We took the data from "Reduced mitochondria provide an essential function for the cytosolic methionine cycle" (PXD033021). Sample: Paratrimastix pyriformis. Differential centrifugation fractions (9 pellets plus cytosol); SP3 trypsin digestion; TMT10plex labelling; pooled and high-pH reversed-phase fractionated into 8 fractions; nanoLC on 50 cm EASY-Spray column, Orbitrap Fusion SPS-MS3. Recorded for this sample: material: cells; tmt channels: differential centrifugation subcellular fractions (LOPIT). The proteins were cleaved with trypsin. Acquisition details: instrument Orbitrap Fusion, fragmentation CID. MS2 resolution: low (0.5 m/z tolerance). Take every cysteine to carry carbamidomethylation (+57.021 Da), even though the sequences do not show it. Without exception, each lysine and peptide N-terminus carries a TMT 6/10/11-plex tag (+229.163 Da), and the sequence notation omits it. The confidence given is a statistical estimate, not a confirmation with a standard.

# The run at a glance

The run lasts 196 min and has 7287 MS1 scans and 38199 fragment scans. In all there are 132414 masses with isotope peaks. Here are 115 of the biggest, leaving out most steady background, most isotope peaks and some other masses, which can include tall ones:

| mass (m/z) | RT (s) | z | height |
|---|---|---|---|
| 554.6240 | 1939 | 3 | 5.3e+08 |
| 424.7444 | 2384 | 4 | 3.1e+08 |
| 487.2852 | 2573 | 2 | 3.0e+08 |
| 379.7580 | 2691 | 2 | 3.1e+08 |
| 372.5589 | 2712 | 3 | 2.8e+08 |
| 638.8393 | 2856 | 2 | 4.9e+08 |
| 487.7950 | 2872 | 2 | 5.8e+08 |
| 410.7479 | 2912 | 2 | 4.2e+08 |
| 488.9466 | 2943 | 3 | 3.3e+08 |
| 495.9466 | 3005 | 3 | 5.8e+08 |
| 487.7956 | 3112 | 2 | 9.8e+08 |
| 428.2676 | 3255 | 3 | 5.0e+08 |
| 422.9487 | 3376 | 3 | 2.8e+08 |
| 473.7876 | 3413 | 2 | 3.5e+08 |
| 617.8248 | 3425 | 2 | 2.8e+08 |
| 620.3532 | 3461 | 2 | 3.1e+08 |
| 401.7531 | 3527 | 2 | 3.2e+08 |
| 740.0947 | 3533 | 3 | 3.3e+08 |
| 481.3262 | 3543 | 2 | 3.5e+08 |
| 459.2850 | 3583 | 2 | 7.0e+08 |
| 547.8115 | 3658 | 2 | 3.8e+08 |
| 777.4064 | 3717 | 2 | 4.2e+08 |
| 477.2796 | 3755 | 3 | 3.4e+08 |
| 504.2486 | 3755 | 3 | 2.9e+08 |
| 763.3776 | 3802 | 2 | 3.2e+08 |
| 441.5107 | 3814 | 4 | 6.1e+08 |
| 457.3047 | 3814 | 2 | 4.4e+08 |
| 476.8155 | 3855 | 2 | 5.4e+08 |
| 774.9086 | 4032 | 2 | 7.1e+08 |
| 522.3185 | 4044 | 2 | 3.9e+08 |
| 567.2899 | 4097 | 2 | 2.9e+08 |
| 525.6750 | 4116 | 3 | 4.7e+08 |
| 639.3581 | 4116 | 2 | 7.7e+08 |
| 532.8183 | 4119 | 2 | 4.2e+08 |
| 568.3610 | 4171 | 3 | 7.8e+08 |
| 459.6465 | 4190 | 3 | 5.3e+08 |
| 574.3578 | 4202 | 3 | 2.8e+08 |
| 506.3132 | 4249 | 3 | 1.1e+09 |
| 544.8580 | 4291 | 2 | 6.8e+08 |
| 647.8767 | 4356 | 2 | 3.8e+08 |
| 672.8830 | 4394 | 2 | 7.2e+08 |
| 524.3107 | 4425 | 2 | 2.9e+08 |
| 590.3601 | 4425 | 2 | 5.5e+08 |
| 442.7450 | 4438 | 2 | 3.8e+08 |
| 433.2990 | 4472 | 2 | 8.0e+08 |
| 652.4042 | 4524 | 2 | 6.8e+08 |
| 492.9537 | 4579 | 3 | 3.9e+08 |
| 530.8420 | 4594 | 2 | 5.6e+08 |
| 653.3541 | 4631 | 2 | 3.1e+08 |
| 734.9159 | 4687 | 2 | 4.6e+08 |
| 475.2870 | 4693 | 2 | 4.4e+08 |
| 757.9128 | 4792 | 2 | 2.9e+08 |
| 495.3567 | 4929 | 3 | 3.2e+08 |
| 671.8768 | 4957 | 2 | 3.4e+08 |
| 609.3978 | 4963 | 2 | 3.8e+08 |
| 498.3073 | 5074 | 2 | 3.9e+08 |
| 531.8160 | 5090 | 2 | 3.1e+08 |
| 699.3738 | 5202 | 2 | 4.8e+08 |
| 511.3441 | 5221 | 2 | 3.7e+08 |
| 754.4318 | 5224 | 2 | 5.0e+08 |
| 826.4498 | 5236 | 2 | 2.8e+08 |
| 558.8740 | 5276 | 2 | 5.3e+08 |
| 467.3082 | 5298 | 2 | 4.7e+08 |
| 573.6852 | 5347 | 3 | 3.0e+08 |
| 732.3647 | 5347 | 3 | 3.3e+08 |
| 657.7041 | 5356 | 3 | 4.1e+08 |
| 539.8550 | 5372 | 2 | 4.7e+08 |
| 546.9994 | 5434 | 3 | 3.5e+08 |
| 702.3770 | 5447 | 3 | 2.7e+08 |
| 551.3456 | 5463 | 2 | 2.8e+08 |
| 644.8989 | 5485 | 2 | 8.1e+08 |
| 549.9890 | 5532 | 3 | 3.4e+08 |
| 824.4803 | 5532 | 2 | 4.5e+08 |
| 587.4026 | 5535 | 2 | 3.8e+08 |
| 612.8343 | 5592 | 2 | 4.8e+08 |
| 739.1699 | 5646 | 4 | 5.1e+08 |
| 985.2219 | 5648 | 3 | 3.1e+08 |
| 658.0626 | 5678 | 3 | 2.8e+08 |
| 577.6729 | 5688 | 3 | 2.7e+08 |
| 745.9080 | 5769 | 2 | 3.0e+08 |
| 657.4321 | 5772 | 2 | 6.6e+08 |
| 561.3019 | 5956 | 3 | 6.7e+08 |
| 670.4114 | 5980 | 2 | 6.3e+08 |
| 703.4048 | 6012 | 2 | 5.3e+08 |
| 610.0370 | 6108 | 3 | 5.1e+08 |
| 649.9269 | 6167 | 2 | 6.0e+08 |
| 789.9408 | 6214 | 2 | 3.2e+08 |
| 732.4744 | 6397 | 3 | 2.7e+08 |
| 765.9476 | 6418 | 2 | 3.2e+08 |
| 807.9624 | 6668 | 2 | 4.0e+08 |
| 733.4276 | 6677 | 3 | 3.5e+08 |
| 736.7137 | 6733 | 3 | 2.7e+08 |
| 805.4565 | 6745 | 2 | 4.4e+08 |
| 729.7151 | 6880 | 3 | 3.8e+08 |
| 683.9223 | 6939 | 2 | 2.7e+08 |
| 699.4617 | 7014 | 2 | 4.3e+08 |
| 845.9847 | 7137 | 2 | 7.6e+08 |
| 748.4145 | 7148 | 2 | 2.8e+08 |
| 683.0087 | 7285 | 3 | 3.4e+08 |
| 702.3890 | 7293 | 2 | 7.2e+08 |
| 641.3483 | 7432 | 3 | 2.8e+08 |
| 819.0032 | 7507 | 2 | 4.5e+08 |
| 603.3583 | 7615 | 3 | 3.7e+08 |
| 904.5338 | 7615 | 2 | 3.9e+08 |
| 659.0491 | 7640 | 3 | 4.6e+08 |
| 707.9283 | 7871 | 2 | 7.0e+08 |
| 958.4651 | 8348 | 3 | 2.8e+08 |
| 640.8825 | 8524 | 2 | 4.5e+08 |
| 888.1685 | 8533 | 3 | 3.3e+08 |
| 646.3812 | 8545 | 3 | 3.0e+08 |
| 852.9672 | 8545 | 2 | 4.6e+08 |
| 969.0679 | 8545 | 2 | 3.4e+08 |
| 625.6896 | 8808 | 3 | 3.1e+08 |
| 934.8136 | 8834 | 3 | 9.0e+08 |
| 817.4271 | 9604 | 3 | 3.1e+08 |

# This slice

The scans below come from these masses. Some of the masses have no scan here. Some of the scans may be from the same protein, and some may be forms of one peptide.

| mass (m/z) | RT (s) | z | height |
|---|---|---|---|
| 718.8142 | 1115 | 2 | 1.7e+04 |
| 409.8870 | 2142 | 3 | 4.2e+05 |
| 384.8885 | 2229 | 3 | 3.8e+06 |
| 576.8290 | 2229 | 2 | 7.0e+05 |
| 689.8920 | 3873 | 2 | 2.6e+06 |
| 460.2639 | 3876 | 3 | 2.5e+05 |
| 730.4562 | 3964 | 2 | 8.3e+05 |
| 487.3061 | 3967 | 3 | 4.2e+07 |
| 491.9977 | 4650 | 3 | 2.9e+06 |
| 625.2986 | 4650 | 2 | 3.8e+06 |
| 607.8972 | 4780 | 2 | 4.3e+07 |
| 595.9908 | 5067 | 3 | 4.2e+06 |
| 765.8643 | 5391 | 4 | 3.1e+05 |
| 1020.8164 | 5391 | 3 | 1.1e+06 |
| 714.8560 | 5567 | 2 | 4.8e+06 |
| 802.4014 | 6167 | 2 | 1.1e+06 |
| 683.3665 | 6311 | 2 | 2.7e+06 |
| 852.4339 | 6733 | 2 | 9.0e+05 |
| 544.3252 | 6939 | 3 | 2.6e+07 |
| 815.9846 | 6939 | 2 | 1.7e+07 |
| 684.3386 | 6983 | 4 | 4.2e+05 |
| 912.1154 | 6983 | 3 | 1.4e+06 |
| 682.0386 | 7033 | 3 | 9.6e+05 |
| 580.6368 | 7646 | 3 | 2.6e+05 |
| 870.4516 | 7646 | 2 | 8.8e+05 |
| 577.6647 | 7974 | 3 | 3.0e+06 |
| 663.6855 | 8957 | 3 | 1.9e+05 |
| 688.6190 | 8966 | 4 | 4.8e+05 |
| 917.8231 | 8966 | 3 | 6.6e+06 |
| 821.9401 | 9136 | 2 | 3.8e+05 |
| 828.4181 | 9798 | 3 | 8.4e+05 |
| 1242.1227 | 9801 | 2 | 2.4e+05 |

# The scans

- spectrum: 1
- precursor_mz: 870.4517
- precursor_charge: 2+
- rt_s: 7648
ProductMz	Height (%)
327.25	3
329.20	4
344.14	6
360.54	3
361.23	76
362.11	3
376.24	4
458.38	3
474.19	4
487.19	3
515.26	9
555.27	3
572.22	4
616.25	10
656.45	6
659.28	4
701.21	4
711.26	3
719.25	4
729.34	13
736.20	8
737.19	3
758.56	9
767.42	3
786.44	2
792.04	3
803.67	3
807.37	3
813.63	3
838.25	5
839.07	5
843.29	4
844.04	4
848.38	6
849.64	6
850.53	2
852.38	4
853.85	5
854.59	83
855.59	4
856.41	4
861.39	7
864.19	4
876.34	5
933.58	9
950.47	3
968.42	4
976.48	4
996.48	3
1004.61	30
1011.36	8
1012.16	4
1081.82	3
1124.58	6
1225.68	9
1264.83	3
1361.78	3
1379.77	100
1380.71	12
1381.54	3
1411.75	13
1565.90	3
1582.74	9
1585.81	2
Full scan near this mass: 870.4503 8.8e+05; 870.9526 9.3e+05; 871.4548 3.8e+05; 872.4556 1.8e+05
Match: VGETIFGAPYDWR
Reliability: 0.99
Source protein: Phosphatidylcholine-sterol acyltransferase (PAPYR_7697, A0ABQ8UCI0)
Peak assignments: [(329.20, "b1"), (344.14, "y2-NH3"), (361.23, "y2"), (362.11, "y2+i"), (487.19, "a3"), (515.26, "b3"), (616.25, "b4"), (719.25, "y5-NH3"), (729.34, "b5"), (736.20, "y5"), (737.19, "y5+i"), (807.37, "y6"), (876.34, "b6"), (933.58, "b7"), (1004.61, "b8"), (1011.36, "y8"), (1012.16, "y8+i"), (1124.58, "y9"), (1225.68, "y10"), (1264.83, "b10"), (1361.78, "b11-H2O"), (1379.77, "b11"), (1380.71, "b11+i"), (1411.75, "y12"), (1565.90, "b12")]

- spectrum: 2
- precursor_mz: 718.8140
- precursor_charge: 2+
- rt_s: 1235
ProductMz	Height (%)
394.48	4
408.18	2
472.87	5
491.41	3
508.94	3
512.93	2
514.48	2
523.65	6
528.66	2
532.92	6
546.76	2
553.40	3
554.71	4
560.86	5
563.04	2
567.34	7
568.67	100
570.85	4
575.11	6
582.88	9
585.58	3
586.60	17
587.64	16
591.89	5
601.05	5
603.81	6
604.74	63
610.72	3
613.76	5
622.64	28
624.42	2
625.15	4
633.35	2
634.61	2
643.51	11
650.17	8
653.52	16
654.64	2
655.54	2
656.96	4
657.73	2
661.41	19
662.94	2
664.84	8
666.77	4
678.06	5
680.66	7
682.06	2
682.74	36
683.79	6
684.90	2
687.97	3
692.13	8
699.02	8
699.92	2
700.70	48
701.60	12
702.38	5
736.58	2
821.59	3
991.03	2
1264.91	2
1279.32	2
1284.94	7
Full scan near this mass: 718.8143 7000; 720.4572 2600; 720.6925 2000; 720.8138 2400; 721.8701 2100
Match: no peptide assigned

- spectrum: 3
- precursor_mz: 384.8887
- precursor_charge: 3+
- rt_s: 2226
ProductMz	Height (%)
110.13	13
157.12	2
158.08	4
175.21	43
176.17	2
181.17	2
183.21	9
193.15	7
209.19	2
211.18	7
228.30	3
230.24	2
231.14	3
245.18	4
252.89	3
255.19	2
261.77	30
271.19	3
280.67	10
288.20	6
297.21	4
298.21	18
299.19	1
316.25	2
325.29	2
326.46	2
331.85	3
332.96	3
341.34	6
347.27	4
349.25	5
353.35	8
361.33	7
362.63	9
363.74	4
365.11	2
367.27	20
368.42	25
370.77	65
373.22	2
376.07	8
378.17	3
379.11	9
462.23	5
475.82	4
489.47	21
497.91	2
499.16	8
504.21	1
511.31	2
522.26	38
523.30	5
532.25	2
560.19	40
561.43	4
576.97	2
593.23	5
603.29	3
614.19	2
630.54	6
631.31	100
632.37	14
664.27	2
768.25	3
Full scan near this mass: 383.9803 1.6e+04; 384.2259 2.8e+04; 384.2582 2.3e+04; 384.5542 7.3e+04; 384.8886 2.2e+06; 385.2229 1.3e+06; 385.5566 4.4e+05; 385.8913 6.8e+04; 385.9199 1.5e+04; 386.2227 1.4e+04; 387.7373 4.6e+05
Match: MQAAHPIR
Reliability: 0.99
Source protein: Pyruvate:ferredoxin oxidoreductase (PAPYR_7937, A0ABQ8UEB4)
Peak assignments: [(110.13, "Imm-H"), (158.08, "y1-NH3"), (175.21, "y1"), (261.77, "y4^2"), (271.19, "y2-NH3"), (280.67, "b3^2"), (288.20, "y2"), (297.21, "y5^2"), (316.25, "b4^2"), (361.33, "b1"), (367.27, "y3-H2O"), (379.11, "parent-H2O^3"), (489.47, "b2 or b7^2"), (522.26, "y4"), (523.30, "y4+i"), (560.19, "b3"), (593.23, "y5"), (631.31, "b4"), (632.37, "b4+i")]

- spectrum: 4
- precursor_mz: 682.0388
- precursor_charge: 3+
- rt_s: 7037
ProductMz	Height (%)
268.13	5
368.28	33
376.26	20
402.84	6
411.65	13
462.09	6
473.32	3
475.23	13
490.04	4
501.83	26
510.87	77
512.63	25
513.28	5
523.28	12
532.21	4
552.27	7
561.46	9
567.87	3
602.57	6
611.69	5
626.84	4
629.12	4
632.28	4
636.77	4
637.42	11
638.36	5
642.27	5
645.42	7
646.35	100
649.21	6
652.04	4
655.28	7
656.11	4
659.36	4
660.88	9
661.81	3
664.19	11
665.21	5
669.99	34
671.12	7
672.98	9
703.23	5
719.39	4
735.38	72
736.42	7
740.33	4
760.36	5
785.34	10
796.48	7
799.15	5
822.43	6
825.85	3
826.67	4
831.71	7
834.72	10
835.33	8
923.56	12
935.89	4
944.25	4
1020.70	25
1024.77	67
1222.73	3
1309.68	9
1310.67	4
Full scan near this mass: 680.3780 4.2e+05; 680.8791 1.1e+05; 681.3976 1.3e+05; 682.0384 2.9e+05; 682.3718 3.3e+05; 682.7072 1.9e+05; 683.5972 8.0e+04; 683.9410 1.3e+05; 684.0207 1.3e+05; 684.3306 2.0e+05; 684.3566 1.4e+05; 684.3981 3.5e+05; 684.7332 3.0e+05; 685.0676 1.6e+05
Match: MVWGGYTPTSPYVK
Reliability: 0.99
Source protein: Pyruvate:ferredoxin oxidoreductase (PAPYR_7937, A0ABQ8UEB4)
Peak assignments: [(368.28, "y4^2"), (376.26, "y1"), (411.65, "y5^2"), (475.23, "y2"), (501.83, "y7-H2O^2"), (510.87, "y7^2"), (512.63, "b7^2"), (561.46, "y8^2 or b8^2"), (646.35, "b3"), (735.38, "y4"), (736.42, "y4+i"), (760.36, "b5"), (785.34, "b12^2"), (822.43, "y5"), (923.56, "y6 or b6"), (1020.70, "y7"), (1024.77, "b7"), (1222.73, "b9"), (1309.68, "b10"), (1310.67, "b10+i")]

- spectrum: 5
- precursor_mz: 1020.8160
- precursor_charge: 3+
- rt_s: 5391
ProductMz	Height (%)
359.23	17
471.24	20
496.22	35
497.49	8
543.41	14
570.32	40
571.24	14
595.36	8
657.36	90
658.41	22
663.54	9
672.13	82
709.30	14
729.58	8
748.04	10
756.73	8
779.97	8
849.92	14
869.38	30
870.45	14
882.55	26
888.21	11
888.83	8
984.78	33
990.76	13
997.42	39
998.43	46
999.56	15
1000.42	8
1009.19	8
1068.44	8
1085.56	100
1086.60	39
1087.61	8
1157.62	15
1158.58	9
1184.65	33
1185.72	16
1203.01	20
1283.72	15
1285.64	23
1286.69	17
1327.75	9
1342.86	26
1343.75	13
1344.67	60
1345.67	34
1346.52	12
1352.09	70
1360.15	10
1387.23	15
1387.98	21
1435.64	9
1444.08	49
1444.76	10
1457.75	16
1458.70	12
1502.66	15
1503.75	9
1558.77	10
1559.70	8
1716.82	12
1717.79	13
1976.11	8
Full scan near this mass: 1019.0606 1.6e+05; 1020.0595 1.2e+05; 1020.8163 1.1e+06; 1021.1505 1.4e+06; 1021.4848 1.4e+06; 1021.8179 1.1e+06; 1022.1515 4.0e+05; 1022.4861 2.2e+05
Match: IQVSPQDCQGCTLCVSECNVHALR
Reliability: 0.99
Source protein: Pyruvate:ferredoxin oxidoreductase (PAPYR_7937, A0ABQ8UEB4)
Peak assignments: [(359.23, "y3"), (471.24, "b2"), (496.22, "y4"), (543.41, "y9^2"), (570.32, "b3"), (571.24, "b3+i"), (595.36, "y5"), (657.36, "b4"), (658.41, "b4+i"), (709.30, "y6"), (729.58, "y12^2"), (779.97, "y13^2"), (849.92, "b13-H2O^2"), (869.38, "y7"), (870.45, "y7+i"), (882.55, "b6"), (888.21, "y15^2"), (997.42, "b7"), (998.43, "y8"), (999.56, "y8+i"), (1068.44, "y9-NH3"), (1085.56, "y9"), (1086.60, "y9+i"), (1157.62, "b8"), (1158.58, "b8+i"), (1184.65, "y10"), (1185.72, "y10+i"), (1203.01, "y20^2"), (1285.64, "b9"), (1286.69, "b9+i"), (1342.86, "b21-H2O^2 or b10"), (1344.67, "y11"), (1345.67, "y11+i"), (1352.09, "b21^2"), (1387.23, "b22^2"), (1444.08, "b23^2"), (1457.75, "y12"), (1458.70, "y12+i"), (1502.66, "b11"), (1503.75, "b11+i"), (1558.77, "y13"), (1559.70, "y13+i"), (1716.82, "b13"), (1717.79, "b13+i"), (1976.11, "b15")]

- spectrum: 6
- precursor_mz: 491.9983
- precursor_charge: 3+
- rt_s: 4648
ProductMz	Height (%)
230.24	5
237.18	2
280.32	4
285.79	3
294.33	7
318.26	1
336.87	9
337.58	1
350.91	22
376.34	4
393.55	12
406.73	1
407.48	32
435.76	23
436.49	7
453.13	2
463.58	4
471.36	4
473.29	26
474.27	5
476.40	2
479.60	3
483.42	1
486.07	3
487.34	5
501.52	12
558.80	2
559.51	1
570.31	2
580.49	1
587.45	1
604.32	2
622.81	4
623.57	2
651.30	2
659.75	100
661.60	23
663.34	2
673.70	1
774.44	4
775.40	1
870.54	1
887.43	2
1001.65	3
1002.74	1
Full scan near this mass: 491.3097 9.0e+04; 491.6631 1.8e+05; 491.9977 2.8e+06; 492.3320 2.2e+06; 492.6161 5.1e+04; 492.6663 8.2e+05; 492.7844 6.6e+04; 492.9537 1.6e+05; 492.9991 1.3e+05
Match: KLIGMPK
Reliability: 0.99
Source protein: Pyruvate:ferredoxin oxidoreductase (PAPYR_7937, A0ABQ8UEB4)
Peak assignments: [(237.18, "y2^2"), (294.33, "b1^2"), (350.91, "b2^2"), (376.34, "y1"), (407.48, "b3^2"), (435.76, "b4^2"), (473.29, "y2"), (474.27, "y2+i"), (486.07, "parent-H2O^3"), (501.52, "b5^2"), (604.32, "y3"), (774.44, "y5"), (775.40, "y5+i"), (1001.65, "b5"), (1002.74, "b5+i")]

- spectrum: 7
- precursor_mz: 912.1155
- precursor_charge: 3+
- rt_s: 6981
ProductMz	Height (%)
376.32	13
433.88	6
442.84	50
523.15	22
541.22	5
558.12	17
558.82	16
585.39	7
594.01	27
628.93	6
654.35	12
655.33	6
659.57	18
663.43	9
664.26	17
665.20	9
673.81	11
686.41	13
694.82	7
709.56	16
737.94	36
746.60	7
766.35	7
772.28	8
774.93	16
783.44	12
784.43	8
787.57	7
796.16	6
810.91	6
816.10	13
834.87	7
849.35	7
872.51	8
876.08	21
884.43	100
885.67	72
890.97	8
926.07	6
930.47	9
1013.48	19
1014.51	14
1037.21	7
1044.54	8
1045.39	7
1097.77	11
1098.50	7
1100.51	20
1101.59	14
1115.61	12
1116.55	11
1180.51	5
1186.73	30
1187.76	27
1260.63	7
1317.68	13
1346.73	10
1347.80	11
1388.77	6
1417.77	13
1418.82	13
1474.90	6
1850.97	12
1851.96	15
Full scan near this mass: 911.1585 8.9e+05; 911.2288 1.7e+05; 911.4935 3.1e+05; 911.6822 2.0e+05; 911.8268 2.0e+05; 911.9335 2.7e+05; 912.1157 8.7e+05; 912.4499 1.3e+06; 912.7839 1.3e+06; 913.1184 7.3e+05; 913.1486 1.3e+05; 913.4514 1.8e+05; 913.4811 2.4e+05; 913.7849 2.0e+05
Match: TPLLEFNAACAGCSEPTYM[Oxidation]K
Reliability: 0.99
Source protein: Pyruvate:ferredoxin oxidoreductase (PAPYR_7937, A0ABQ8UEB4)
Peak assignments: [(376.32, "y1"), (442.84, "y5^2"), (541.22, "b3"), (594.01, "b9^2"), (654.35, "b4"), (655.33, "b4+i"), (659.57, "y9^2"), (673.81, "b10^2"), (686.41, "y3"), (694.82, "y10^2"), (709.56, "b11^2"), (737.94, "b12^2"), (774.93, "y11^2"), (783.44, "b5"), (787.57, "y4"), (884.43, "y5"), (926.07, "b15^2"), (930.47, "b6"), (1013.48, "y6"), (1014.51, "y6+i"), (1044.54, "b7"), (1097.77, "y17^2 or b18-H2O^2"), (1100.51, "y7"), (1101.59, "y7+i"), (1115.61, "b8"), (1180.51, "b19^2"), (1186.73, "b9"), (1187.76, "b9+i"), (1260.63, "y8"), (1317.68, "y9"), (1346.73, "b10"), (1347.80, "b10+i"), (1388.77, "y10"), (1417.77, "b11"), (1418.82, "b11+i"), (1474.90, "b12"), (1850.97, "b15"), (1851.96, "b15+i")]

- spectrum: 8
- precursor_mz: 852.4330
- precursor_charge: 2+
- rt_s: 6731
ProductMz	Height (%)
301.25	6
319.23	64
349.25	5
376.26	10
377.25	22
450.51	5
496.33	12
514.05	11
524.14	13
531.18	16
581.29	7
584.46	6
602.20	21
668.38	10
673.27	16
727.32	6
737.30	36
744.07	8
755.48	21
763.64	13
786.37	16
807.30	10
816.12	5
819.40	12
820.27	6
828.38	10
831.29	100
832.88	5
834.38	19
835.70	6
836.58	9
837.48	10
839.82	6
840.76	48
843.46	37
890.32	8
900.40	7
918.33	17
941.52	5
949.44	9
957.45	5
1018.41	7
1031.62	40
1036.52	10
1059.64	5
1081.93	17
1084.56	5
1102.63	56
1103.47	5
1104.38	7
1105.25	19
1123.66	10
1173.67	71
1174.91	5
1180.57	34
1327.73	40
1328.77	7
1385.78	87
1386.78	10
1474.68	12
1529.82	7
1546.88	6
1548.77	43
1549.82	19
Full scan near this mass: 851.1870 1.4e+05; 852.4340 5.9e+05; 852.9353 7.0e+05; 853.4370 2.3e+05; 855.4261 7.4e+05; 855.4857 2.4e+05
Match: no reliable match

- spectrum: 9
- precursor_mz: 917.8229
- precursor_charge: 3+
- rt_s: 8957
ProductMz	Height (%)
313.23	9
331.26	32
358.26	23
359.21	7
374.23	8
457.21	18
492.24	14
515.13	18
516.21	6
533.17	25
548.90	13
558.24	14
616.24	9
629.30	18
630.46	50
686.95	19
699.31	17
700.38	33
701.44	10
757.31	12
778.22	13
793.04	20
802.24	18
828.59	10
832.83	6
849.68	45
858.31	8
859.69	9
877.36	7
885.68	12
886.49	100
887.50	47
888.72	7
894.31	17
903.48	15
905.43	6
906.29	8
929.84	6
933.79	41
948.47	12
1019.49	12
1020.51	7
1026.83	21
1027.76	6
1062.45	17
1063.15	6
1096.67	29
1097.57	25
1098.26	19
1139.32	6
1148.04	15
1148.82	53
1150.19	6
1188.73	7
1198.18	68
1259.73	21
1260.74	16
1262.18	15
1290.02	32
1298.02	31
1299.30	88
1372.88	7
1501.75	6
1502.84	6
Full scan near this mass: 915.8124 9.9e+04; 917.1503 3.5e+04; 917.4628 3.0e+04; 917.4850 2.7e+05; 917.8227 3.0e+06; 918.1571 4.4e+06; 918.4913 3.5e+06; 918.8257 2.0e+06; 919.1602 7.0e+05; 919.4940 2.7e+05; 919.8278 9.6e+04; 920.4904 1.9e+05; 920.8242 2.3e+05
Match: QVTAAGEPLYLETLAAVFDSDRR
Reliability: 0.99
Source protein: Pyruvate:ferredoxin oxidoreductase (PAPYR_7937, A0ABQ8UEB4)
Peak assignments: [(313.23, "y2-H2O"), (331.26, "y2"), (358.26, "b1"), (359.21, "b1+i"), (457.21, "b2"), (492.24, "b8^2 or y13-H2O^3"), (533.17, "y4"), (548.90, "b9^2"), (558.24, "b3"), (629.30, "b4"), (630.46, "b10^2"), (686.95, "b11^2"), (700.38, "b5"), (701.44, "b5+i"), (757.31, "b6"), (793.04, "b13-H2O^2 or y22-H2O^3"), (802.24, "b13^2"), (828.59, "y14^2"), (849.68, "b14-H2O^2"), (877.36, "y7-NH3"), (886.49, "b7"), (887.50, "b7+i"), (894.31, "y7 or b15^2"), (929.84, "b16^2"), (933.79, "y16^2"), (948.47, "y8-NH3"), (1019.49, "y9-NH3"), (1020.51, "y9-NH3+i"), (1026.83, "y18^2"), (1062.45, "y19^2"), (1096.67, "b9"), (1139.32, "y21-H2O^2"), (1148.04, "y21^2"), (1188.73, "y22-H2O^2"), (1259.73, "b10"), (1260.74, "b10+i"), (1372.88, "b11"), (1501.75, "b12"), (1502.84, "b12+i")]

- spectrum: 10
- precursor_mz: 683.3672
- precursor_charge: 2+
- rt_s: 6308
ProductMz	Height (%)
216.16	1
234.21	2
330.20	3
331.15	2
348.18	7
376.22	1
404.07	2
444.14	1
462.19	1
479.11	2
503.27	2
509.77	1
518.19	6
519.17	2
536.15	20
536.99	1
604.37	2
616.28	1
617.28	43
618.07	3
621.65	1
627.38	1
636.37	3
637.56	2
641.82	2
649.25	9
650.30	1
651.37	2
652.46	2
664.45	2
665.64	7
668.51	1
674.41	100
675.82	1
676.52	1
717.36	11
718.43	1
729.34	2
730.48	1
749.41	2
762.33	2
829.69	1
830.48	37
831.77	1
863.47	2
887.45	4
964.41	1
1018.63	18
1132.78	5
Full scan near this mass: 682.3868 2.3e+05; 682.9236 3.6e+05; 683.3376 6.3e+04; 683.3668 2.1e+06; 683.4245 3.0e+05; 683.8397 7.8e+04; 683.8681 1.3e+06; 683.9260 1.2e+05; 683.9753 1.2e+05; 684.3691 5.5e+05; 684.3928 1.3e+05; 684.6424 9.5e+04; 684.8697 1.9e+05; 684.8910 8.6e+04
Match: TATTLIGMNTN
Reliability: 0.99
Source protein: Pyruvate:ferredoxin oxidoreductase (PAPYR_7937, A0ABQ8UEB4)
Peak assignments: [(234.21, "y2"), (330.20, "y3-H2O"), (348.18, "y3"), (503.27, "b3"), (518.19, "y5-H2O"), (536.15, "y5"), (536.99, "y5+i"), (649.25, "y6"), (650.30, "y6+i"), (674.41, "parent-H2O^2"), (717.36, "b5"), (718.43, "b5+i"), (830.48, "b6"), (887.45, "b7"), (1018.63, "b8"), (1132.78, "b9")]

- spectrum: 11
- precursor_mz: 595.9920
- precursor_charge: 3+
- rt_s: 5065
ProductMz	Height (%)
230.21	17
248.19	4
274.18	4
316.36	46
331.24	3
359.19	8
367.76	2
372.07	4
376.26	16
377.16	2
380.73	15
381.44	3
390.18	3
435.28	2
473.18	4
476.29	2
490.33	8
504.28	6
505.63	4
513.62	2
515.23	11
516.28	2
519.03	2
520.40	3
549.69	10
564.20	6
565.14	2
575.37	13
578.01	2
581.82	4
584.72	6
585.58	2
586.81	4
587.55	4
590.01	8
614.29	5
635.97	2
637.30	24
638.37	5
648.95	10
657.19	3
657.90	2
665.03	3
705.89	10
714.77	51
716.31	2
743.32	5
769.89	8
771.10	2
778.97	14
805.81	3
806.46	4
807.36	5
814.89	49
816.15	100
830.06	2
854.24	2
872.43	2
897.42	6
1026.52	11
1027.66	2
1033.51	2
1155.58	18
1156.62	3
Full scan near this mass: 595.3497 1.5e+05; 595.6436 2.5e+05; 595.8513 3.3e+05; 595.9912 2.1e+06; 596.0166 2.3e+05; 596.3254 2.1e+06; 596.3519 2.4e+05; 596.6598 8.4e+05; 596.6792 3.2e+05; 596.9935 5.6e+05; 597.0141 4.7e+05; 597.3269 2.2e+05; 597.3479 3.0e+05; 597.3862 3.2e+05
Match: EMFPYEEVRK
Reliability: 0.99
Source protein: Pyruvate:ferredoxin oxidoreductase (PAPYR_7937, A0ABQ8UEB4)
Peak assignments: [(316.36, "y3^2"), (331.24, "a1"), (376.26, "y1"), (377.16, "y1+i"), (380.73, "y4^2"), (490.33, "b2"), (575.37, "y7^2"), (590.01, "parent-H2O^3"), (637.30, "b3"), (638.37, "b3+i"), (648.95, "y8^2"), (714.77, "y9^2"), (897.42, "b5"), (1026.52, "b6"), (1027.66, "b6+i"), (1155.58, "b7"), (1156.62, "b7+i")]

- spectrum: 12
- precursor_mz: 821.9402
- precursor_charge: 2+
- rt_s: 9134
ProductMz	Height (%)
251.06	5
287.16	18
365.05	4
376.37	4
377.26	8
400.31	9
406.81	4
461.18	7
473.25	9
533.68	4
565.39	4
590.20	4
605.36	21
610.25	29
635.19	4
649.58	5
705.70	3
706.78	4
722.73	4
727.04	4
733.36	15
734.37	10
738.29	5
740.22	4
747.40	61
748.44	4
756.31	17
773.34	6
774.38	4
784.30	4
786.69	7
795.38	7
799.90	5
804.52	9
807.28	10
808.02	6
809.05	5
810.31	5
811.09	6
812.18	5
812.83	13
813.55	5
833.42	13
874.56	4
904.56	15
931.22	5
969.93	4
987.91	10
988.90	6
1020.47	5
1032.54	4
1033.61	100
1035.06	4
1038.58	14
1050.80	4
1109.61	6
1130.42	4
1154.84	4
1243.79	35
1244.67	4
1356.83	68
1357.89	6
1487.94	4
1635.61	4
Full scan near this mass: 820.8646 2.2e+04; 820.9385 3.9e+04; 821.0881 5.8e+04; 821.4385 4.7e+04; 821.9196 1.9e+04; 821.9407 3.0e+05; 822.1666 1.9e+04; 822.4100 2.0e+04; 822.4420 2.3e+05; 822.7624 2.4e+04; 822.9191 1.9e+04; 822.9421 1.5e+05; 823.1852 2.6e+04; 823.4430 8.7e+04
Match: FLDEVAEPILHM
Reliability: 0.99
Source protein: Pyruvate:ferredoxin oxidoreductase (PAPYR_7937, A0ABQ8UEB4)
Peak assignments: [(287.16, "y2"), (377.26, "b1"), (400.31, "y3"), (605.36, "b3"), (610.25, "y5"), (747.40, "b11^2"), (812.83, "parent-H2O^2"), (833.42, "b5"), (904.56, "b6"), (1020.47, "y9-H2O"), (1033.61, "b7"), (1038.58, "y9"), (1243.79, "b9"), (1244.67, "b9+i"), (1356.83, "b10"), (1357.89, "b10+i")]

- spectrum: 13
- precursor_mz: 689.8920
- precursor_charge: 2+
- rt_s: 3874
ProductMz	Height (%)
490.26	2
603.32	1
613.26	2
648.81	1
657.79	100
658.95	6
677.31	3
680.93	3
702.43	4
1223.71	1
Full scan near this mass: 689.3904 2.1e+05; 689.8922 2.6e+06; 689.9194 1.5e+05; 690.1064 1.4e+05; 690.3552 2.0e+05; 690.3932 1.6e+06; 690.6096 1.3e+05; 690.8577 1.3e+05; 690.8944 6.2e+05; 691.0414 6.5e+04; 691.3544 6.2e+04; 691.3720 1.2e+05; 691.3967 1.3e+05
Match: GQM[Oxidation]DVLGGK
Reliability: 0.90
Source protein: Pyruvate:ferredoxin oxidoreductase (PAPYR_7937, A0ABQ8UEB4)
Peak assignments: [(490.26, "y3"), (603.32, "y4"), (677.31, "b4"), (680.93, "parent-H2O^2"), (702.43, "y5")]

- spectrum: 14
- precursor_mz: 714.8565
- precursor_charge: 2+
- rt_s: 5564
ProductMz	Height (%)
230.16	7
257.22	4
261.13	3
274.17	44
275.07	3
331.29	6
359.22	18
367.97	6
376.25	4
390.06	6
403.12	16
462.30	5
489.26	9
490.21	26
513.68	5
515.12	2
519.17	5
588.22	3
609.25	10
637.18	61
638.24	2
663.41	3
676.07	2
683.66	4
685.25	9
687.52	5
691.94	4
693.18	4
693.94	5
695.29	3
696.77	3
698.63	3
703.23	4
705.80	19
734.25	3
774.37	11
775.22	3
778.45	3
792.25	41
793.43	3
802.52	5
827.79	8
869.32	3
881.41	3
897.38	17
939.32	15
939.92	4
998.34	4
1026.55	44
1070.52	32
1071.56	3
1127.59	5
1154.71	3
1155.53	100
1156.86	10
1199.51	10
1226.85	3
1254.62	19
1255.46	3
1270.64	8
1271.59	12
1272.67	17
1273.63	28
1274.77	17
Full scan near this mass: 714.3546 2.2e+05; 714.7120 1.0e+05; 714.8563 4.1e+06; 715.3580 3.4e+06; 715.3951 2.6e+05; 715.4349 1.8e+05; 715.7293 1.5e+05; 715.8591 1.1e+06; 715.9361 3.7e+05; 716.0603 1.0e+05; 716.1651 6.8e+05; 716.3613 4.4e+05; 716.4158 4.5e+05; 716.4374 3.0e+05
Compared with scan 11, the neutral mass is about 357.26 Da lighter. Shared peaks include that scan's b2, b3, b5, b6 and b7.
Match: EMFPYEEVR
Reliability: 0.99
Source protein: Pyruvate:ferredoxin oxidoreductase (PAPYR_7937, A0ABQ8UEB4)
Peak assignments: [(257.22, "y2-NH3"), (274.17, "y2"), (331.29, "a1"), (359.22, "b1"), (403.12, "y3"), (462.30, "a2"), (490.21, "b2"), (515.12, "y4-NH3"), (609.25, "a3"), (637.18, "b3"), (638.24, "b3+i"), (695.29, "y5"), (705.80, "parent-H2O^2"), (734.25, "b4"), (774.37, "y6-H2O"), (775.22, "y6-H2O+i"), (792.25, "y6"), (793.43, "y6+i"), (897.38, "b5"), (939.32, "y7"), (1026.55, "b6"), (1070.52, "y8"), (1071.56, "y8+i"), (1127.59, "a7"), (1155.53, "b7"), (1254.62, "b8"), (1255.46, "b8+i")]

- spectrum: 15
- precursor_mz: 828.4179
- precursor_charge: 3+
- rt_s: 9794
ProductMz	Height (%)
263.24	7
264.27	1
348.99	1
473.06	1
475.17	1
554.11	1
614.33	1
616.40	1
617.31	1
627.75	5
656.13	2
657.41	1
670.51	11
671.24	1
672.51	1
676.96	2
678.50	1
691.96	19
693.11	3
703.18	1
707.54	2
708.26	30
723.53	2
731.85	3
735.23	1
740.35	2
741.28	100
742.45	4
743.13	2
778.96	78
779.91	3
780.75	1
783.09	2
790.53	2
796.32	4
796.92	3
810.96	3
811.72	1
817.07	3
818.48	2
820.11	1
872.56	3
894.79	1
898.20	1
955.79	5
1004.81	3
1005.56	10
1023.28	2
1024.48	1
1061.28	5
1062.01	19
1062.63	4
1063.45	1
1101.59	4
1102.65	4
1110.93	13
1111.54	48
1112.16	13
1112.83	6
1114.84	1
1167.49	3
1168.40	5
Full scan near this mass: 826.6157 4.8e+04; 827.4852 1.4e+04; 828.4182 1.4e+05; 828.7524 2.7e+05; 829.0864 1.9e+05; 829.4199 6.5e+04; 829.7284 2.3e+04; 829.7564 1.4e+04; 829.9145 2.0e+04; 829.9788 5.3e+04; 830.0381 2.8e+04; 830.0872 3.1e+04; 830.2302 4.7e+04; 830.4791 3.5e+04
Match: VYHTVDYFGAPDAEDVLVLM
Reliability: 0.90
Source protein: Pyruvate:ferredoxin oxidoreductase (PAPYR_7937, A0ABQ8UEB4)
Peak assignments: [(263.24, "y2"), (627.75, "b8^2"), (691.96, "b10^2"), (955.79, "b15^2"), (1062.01, "b17^2"), (1101.59, "y10"), (1111.54, "b18^2"), (1167.49, "b19^2")]

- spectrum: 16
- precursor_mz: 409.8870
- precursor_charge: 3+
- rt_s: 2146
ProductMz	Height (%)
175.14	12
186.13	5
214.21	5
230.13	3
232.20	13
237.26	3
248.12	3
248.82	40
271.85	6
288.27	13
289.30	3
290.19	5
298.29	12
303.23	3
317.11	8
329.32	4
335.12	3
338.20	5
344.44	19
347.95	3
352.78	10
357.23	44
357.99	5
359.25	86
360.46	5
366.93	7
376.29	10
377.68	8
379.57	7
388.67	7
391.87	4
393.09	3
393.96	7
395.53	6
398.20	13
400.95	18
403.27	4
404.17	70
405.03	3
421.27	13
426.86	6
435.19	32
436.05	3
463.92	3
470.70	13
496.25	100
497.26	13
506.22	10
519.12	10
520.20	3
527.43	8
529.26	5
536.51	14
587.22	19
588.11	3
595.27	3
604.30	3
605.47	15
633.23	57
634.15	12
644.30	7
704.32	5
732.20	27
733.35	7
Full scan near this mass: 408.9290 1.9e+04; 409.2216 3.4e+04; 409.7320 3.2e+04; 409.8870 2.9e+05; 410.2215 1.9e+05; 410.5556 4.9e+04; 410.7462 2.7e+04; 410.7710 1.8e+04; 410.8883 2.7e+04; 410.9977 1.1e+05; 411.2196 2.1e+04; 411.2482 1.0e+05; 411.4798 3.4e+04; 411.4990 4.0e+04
Compared with scan 5, this peptide measures about 1832.79 Da lighter. Shared peaks include scan 5's y3, y4 and y5. Moved by the same mass, divided by the ion's charge: that scan's b22^2 to 470.70 (b6^2 here).
Match: ECNVHALR
Reliability: 0.99
Source protein: Pyruvate:ferredoxin oxidoreductase (PAPYR_7937, A0ABQ8UEB4)
Peak assignments: [(175.14, "y1"), (248.82, "y4^2"), (288.27, "y2"), (298.29, "y5^2"), (359.25, "y3"), (404.17, "parent-H2O^3"), (435.19, "y7^2 or b5^2"), (470.70, "b6^2"), (496.25, "y4"), (497.26, "y4+i"), (595.27, "y5"), (633.23, "b3"), (634.15, "b3+i"), (732.20, "b4"), (733.35, "b4+i")]

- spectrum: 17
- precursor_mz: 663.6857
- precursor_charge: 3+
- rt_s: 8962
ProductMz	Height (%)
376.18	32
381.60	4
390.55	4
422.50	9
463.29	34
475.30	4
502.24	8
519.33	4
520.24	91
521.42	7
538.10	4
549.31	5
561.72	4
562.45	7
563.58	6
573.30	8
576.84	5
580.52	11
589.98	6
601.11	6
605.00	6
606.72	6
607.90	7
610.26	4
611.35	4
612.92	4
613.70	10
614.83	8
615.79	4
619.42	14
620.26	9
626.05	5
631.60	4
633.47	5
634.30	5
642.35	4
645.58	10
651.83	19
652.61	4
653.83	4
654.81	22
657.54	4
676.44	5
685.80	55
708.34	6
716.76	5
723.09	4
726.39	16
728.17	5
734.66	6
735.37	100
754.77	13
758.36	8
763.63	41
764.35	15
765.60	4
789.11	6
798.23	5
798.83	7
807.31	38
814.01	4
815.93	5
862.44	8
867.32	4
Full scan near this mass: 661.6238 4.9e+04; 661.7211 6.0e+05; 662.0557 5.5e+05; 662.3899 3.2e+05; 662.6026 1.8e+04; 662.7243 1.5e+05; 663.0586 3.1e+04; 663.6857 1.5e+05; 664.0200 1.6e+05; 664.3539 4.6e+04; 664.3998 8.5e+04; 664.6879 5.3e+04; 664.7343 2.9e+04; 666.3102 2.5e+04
Match: EW[Trp->Kynurenin]LTVFDDMVGSK
Reliability: 0.85
Next best: something else (confidence 0.15)
Source protein: Pyruvate:ferredoxin oxidoreductase (PAPYR_7937, A0ABQ8UEB4)
Peak assignments: [(376.18, "y1"), (463.29, "y2"), (520.24, "y3"), (521.42, "y3+i"), (549.31, "b2"), (613.70, "y9^2"), (619.42, "y4"), (685.80, "b9^2"), (726.39, "b10-H2O^2"), (735.37, "b10^2"), (754.77, "b11-H2O^2"), (764.35, "b11^2"), (807.31, "b12^2"), (862.44, "b5")]

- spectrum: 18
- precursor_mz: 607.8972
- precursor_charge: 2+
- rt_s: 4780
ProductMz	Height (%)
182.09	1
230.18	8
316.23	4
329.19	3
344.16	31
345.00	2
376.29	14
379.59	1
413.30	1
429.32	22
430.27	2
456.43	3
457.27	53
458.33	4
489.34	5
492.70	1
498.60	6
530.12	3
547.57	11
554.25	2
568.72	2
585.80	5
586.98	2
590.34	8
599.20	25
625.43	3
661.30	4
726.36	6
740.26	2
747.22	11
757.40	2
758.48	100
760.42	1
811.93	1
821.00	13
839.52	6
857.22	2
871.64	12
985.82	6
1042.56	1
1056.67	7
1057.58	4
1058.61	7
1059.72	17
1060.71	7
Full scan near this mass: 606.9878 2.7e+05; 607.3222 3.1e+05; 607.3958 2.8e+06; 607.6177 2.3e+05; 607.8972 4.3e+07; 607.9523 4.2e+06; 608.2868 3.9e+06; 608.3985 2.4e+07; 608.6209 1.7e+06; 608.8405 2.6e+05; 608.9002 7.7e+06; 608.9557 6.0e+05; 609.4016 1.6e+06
Match: NLPATLK
Reliability: 0.99
Source protein: Pyruvate:ferredoxin oxidoreductase (PAPYR_7937, A0ABQ8UEB4)
Peak assignments: [(316.23, "a1"), (344.16, "b1"), (376.29, "y1"), (429.32, "a2"), (457.27, "b2"), (458.33, "b2+i"), (489.34, "y2"), (590.34, "y3"), (599.20, "parent-H2O^2"), (625.43, "b4"), (661.30, "y4"), (726.36, "b5"), (758.48, "y5"), (839.52, "b6"), (871.64, "y6")]

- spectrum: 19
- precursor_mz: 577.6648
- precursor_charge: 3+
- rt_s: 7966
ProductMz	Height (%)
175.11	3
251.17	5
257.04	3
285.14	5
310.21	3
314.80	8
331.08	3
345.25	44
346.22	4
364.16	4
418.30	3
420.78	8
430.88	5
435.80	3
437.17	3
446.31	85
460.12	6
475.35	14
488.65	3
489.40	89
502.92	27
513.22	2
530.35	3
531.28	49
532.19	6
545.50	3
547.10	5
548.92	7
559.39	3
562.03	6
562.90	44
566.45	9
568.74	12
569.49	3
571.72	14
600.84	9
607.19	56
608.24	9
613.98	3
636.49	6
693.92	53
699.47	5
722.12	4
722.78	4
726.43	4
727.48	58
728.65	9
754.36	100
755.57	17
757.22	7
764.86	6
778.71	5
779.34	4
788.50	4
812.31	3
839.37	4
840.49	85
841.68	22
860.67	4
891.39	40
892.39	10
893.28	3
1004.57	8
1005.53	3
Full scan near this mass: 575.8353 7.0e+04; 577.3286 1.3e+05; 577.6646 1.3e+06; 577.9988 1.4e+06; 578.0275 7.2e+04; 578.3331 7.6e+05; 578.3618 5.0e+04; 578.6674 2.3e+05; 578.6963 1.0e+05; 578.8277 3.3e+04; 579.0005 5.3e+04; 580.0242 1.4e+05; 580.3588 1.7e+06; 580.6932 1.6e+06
Match: TSIPVLHFFDGLR
Reliability: 0.99
Source protein: Pyruvate:ferredoxin oxidoreductase (PAPYR_7937, A0ABQ8UEB4)
Peak assignments: [(175.11, "y1"), (314.80, "b4^2"), (345.25, "y3"), (418.30, "b2"), (420.78, "b6^2"), (446.31, "y7^2"), (460.12, "y4"), (489.40, "b7^2"), (502.92, "y8^2"), (531.28, "b3"), (532.19, "b3+i"), (562.90, "b8^2"), (571.72, "parent-H2O^3"), (600.84, "y10^2"), (607.19, "y5"), (608.24, "y5+i"), (636.49, "b9^2"), (693.92, "b10^2"), (699.47, "a5"), (727.48, "b5"), (728.65, "b5+i"), (754.36, "y6"), (840.49, "b6"), (841.68, "b6+i"), (891.39, "y7"), (892.39, "y7+i"), (1004.57, "y8"), (1005.53, "y8+i")]

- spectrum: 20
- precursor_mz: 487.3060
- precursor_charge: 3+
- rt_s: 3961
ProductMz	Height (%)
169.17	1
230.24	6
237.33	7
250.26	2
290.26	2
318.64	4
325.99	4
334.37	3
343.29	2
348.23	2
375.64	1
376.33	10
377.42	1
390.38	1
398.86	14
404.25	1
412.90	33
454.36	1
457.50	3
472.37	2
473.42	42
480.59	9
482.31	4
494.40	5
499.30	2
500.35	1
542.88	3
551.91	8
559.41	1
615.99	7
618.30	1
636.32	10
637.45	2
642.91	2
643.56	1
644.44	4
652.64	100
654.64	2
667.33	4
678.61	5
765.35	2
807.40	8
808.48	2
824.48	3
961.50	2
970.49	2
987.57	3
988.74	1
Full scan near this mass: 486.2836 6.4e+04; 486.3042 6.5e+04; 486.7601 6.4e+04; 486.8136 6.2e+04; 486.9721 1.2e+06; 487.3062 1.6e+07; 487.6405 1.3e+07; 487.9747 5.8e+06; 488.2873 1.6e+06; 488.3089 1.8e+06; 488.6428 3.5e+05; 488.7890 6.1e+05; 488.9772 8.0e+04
Match: LRPVEYPK
Reliability: 0.99
Source protein: Pyruvate:ferredoxin oxidoreductase (PAPYR_7937, A0ABQ8UEB4)
Peak assignments: [(237.33, "y2^2"), (250.26, "b2^2"), (318.64, "y3^2"), (348.23, "b4^2"), (376.33, "y1"), (377.42, "y1+i"), (412.90, "b5^2"), (472.37, "y6-H2O^2"), (473.42, "y2"), (482.31, "b2-NH3"), (494.40, "b6^2"), (542.88, "b7^2"), (636.32, "y3"), (637.45, "y3+i"), (765.35, "y4"), (824.48, "b5"), (987.57, "b6"), (988.74, "b6+i")]

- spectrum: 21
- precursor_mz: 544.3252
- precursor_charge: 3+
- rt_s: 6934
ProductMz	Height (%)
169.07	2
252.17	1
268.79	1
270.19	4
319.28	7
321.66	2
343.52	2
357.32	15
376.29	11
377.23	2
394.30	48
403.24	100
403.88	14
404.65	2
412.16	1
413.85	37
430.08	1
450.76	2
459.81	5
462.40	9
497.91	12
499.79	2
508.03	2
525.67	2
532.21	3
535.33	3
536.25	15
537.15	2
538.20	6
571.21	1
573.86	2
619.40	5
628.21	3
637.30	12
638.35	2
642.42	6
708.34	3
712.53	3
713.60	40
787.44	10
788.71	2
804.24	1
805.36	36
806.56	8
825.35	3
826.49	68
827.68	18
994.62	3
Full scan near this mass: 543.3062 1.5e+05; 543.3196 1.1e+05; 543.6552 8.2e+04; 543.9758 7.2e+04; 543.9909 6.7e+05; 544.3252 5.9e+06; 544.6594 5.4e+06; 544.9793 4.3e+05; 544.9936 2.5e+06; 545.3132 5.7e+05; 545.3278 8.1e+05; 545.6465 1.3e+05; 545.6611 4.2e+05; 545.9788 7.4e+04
Match: DLLAALPATCK
Reliability: 0.99
Source protein: Pyruvate:ferredoxin oxidoreductase (PAPYR_7937, A0ABQ8UEB4)
Peak assignments: [(319.28, "y3^2"), (357.32, "b5^2"), (376.29, "y1"), (377.23, "y1+i"), (394.30, "y5-H2O^2"), (403.24, "y5^2"), (413.85, "b6^2"), (450.76, "y6-H2O^2"), (459.81, "y6^2"), (462.40, "b7^2"), (497.91, "b8^2"), (536.25, "y2"), (537.15, "y2+i"), (628.21, "b10^2"), (637.30, "y3"), (638.35, "y3+i"), (642.42, "b4"), (708.34, "y4"), (713.60, "b5"), (787.44, "y5-H2O"), (805.36, "y5"), (806.56, "y5+i"), (826.49, "b6"), (827.68, "b6+i"), (994.62, "b8")]

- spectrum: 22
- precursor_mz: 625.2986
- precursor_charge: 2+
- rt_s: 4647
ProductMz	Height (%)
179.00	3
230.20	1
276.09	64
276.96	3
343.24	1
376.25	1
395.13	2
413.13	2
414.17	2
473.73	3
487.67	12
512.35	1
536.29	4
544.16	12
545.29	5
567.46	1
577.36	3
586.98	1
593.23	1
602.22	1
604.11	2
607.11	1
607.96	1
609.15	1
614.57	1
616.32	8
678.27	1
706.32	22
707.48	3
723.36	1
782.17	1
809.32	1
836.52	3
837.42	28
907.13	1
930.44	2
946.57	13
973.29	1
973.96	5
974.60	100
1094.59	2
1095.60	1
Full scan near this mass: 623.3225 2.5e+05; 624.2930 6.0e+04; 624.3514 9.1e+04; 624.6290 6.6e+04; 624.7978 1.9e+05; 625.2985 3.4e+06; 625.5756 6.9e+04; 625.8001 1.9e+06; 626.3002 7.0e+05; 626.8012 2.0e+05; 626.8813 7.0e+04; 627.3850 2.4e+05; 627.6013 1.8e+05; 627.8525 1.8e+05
Match: LAYEMHPC
Reliability: 0.99
Source protein: Pyruvate:ferredoxin oxidoreductase (PAPYR_7937, A0ABQ8UEB4)
Peak assignments: [(179.00, "y1"), (276.09, "y2"), (413.13, "y3"), (414.17, "b2"), (487.67, "b6^2"), (536.29, "b7^2"), (544.16, "y4"), (545.29, "y4+i"), (577.36, "b3"), (616.32, "parent-H2O^2"), (706.32, "b4"), (707.48, "b4+i"), (837.42, "b5"), (946.57, "a6"), (974.60, "b6")]

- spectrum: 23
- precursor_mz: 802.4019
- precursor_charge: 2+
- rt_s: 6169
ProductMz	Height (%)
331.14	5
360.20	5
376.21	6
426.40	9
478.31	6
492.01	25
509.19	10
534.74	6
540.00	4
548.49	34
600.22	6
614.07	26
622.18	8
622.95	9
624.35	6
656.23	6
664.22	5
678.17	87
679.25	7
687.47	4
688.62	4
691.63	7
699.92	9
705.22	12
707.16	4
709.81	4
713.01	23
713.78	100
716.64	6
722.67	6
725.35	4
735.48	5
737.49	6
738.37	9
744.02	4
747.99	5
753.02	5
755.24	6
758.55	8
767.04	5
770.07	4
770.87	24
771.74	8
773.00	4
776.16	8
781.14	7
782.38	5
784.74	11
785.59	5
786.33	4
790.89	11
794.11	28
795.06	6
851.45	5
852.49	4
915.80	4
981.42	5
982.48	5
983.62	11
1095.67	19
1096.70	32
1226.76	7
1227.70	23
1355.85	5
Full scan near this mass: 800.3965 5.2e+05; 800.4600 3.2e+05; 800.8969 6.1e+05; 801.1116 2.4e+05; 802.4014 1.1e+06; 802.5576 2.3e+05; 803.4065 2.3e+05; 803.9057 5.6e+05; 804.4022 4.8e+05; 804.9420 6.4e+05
Match: LGSHINMIMQAC
Reliability: 0.99
Source protein: Pyruvate:ferredoxin oxidoreductase (PAPYR_7937, A0ABQ8UEB4)
Peak assignments: [(360.20, "y3-H2O"), (426.40, "b6^2"), (492.01, "b7^2 or y4-NH3"), (509.19, "y4"), (548.49, "b8^2"), (614.07, "b9^2"), (622.18, "y5"), (624.35, "b4"), (678.17, "b10^2"), (713.78, "b11^2"), (737.49, "b5"), (851.45, "b6"), (982.48, "b7"), (1095.67, "b8"), (1226.76, "b9")]

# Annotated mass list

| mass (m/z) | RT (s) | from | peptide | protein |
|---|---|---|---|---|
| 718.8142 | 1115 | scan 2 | unknown | - |
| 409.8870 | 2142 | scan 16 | ECNVHALR | Pyruvate:ferredoxin oxidoreductase (A0ABQ8UEB4) |
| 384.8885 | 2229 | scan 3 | MQAAHPIR | Pyruvate:ferredoxin oxidoreductase (A0ABQ8UEB4) |
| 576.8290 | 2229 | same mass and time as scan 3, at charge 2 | MQAAHPIR | Pyruvate:ferredoxin oxidoreductase (A0ABQ8UEB4) |
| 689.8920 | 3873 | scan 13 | GQM[Oxidation]DVLGGK | Pyruvate:ferredoxin oxidoreductase (A0ABQ8UEB4) |
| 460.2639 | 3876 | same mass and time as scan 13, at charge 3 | GQM[Oxidation]DVLGGK | Pyruvate:ferredoxin oxidoreductase (A0ABQ8UEB4) |
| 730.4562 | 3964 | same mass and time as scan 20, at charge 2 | LRPVEYPK | Pyruvate:ferredoxin oxidoreductase (A0ABQ8UEB4) |
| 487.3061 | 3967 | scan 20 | LRPVEYPK | Pyruvate:ferredoxin oxidoreductase (A0ABQ8UEB4) |
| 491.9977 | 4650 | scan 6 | KLIGMPK | Pyruvate:ferredoxin oxidoreductase (A0ABQ8UEB4) |
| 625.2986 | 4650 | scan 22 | LAYEMHPC | Pyruvate:ferredoxin oxidoreductase (A0ABQ8UEB4) |
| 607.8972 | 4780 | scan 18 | NLPATLK | Pyruvate:ferredoxin oxidoreductase (A0ABQ8UEB4) |
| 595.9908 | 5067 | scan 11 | EMFPYEEVRK | Pyruvate:ferredoxin oxidoreductase (A0ABQ8UEB4) |
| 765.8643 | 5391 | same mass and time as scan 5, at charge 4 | IQVSPQDCQGCTLCVSECNVHALR | Pyruvate:ferredoxin oxidoreductase (A0ABQ8UEB4) |
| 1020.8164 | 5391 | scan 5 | IQVSPQDCQGCTLCVSECNVHALR | Pyruvate:ferredoxin oxidoreductase (A0ABQ8UEB4) |
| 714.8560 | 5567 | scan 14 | EMFPYEEVR | Pyruvate:ferredoxin oxidoreductase (A0ABQ8UEB4) |
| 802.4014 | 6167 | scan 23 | LGSHINMIMQAC | Pyruvate:ferredoxin oxidoreductase (A0ABQ8UEB4) |
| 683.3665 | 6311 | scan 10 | TATTLIGMNTN | Pyruvate:ferredoxin oxidoreductase (A0ABQ8UEB4) |
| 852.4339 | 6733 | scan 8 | unknown | - |
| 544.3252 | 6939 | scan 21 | DLLAALPATCK | Pyruvate:ferredoxin oxidoreductase (A0ABQ8UEB4) |
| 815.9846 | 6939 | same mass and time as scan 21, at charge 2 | DLLAALPATCK | Pyruvate:ferredoxin oxidoreductase (A0ABQ8UEB4) |
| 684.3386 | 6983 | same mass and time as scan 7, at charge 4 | TPLLEFNAACAGCSEPTYM[Oxidation]K | Pyruvate:ferredoxin oxidoreductase (A0ABQ8UEB4) |
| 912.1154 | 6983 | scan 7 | TPLLEFNAACAGCSEPTYM[Oxidation]K | Pyruvate:ferredoxin oxidoreductase (A0ABQ8UEB4) |
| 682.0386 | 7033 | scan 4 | MVWGGYTPTSPYVK | Pyruvate:ferredoxin oxidoreductase (A0ABQ8UEB4) |
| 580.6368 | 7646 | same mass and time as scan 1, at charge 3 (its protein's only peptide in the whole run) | VGETIFGAPYDWR | Phosphatidylcholine-sterol acyltransferase (A0ABQ8UCI0) (rests on one peptide) |
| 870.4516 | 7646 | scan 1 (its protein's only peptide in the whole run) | VGETIFGAPYDWR | Phosphatidylcholine-sterol acyltransferase (A0ABQ8UCI0) (rests on one peptide) |
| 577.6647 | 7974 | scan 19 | TSIPVLHFFDGLR | Pyruvate:ferredoxin oxidoreductase (A0ABQ8UEB4) |
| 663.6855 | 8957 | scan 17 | EW[Trp->Kynurenin]LTVFDDMVGSK | Pyruvate:ferredoxin oxidoreductase (A0ABQ8UEB4) |
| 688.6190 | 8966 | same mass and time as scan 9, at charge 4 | QVTAAGEPLYLETLAAVFDSDRR | Pyruvate:ferredoxin oxidoreductase (A0ABQ8UEB4) |
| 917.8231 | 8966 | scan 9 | QVTAAGEPLYLETLAAVFDSDRR | Pyruvate:ferredoxin oxidoreductase (A0ABQ8UEB4) |
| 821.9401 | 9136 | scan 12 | FLDEVAEPILHM | Pyruvate:ferredoxin oxidoreductase (A0ABQ8UEB4) |
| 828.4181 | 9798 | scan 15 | VYHTVDYFGAPDAEDVLVLM | Pyruvate:ferredoxin oxidoreductase (A0ABQ8UEB4) |
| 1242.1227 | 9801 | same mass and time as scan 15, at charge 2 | VYHTVDYFGAPDAEDVLVLM | Pyruvate:ferredoxin oxidoreductase (A0ABQ8UEB4) |

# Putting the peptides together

- Scans 3, 4, 5, 6, 7, 9, 10, 11, 12, 13, 14, 15, 16, 17, 18, 19, 20, 21, 22 and 23: 20 peptides of Pyruvate:ferredoxin oxidoreductase (PAPYR_7937, A0ABQ8UEB4). These scans cover residues 102-109, 165-177, 195-204, 259-278, 347-357, 367-398, 418-425, 483-493, 572-578, 602-613, 660-667, 684-695, 772-778, 790-813, 855-874, 894-907 and 934-946 of its 1274 residues.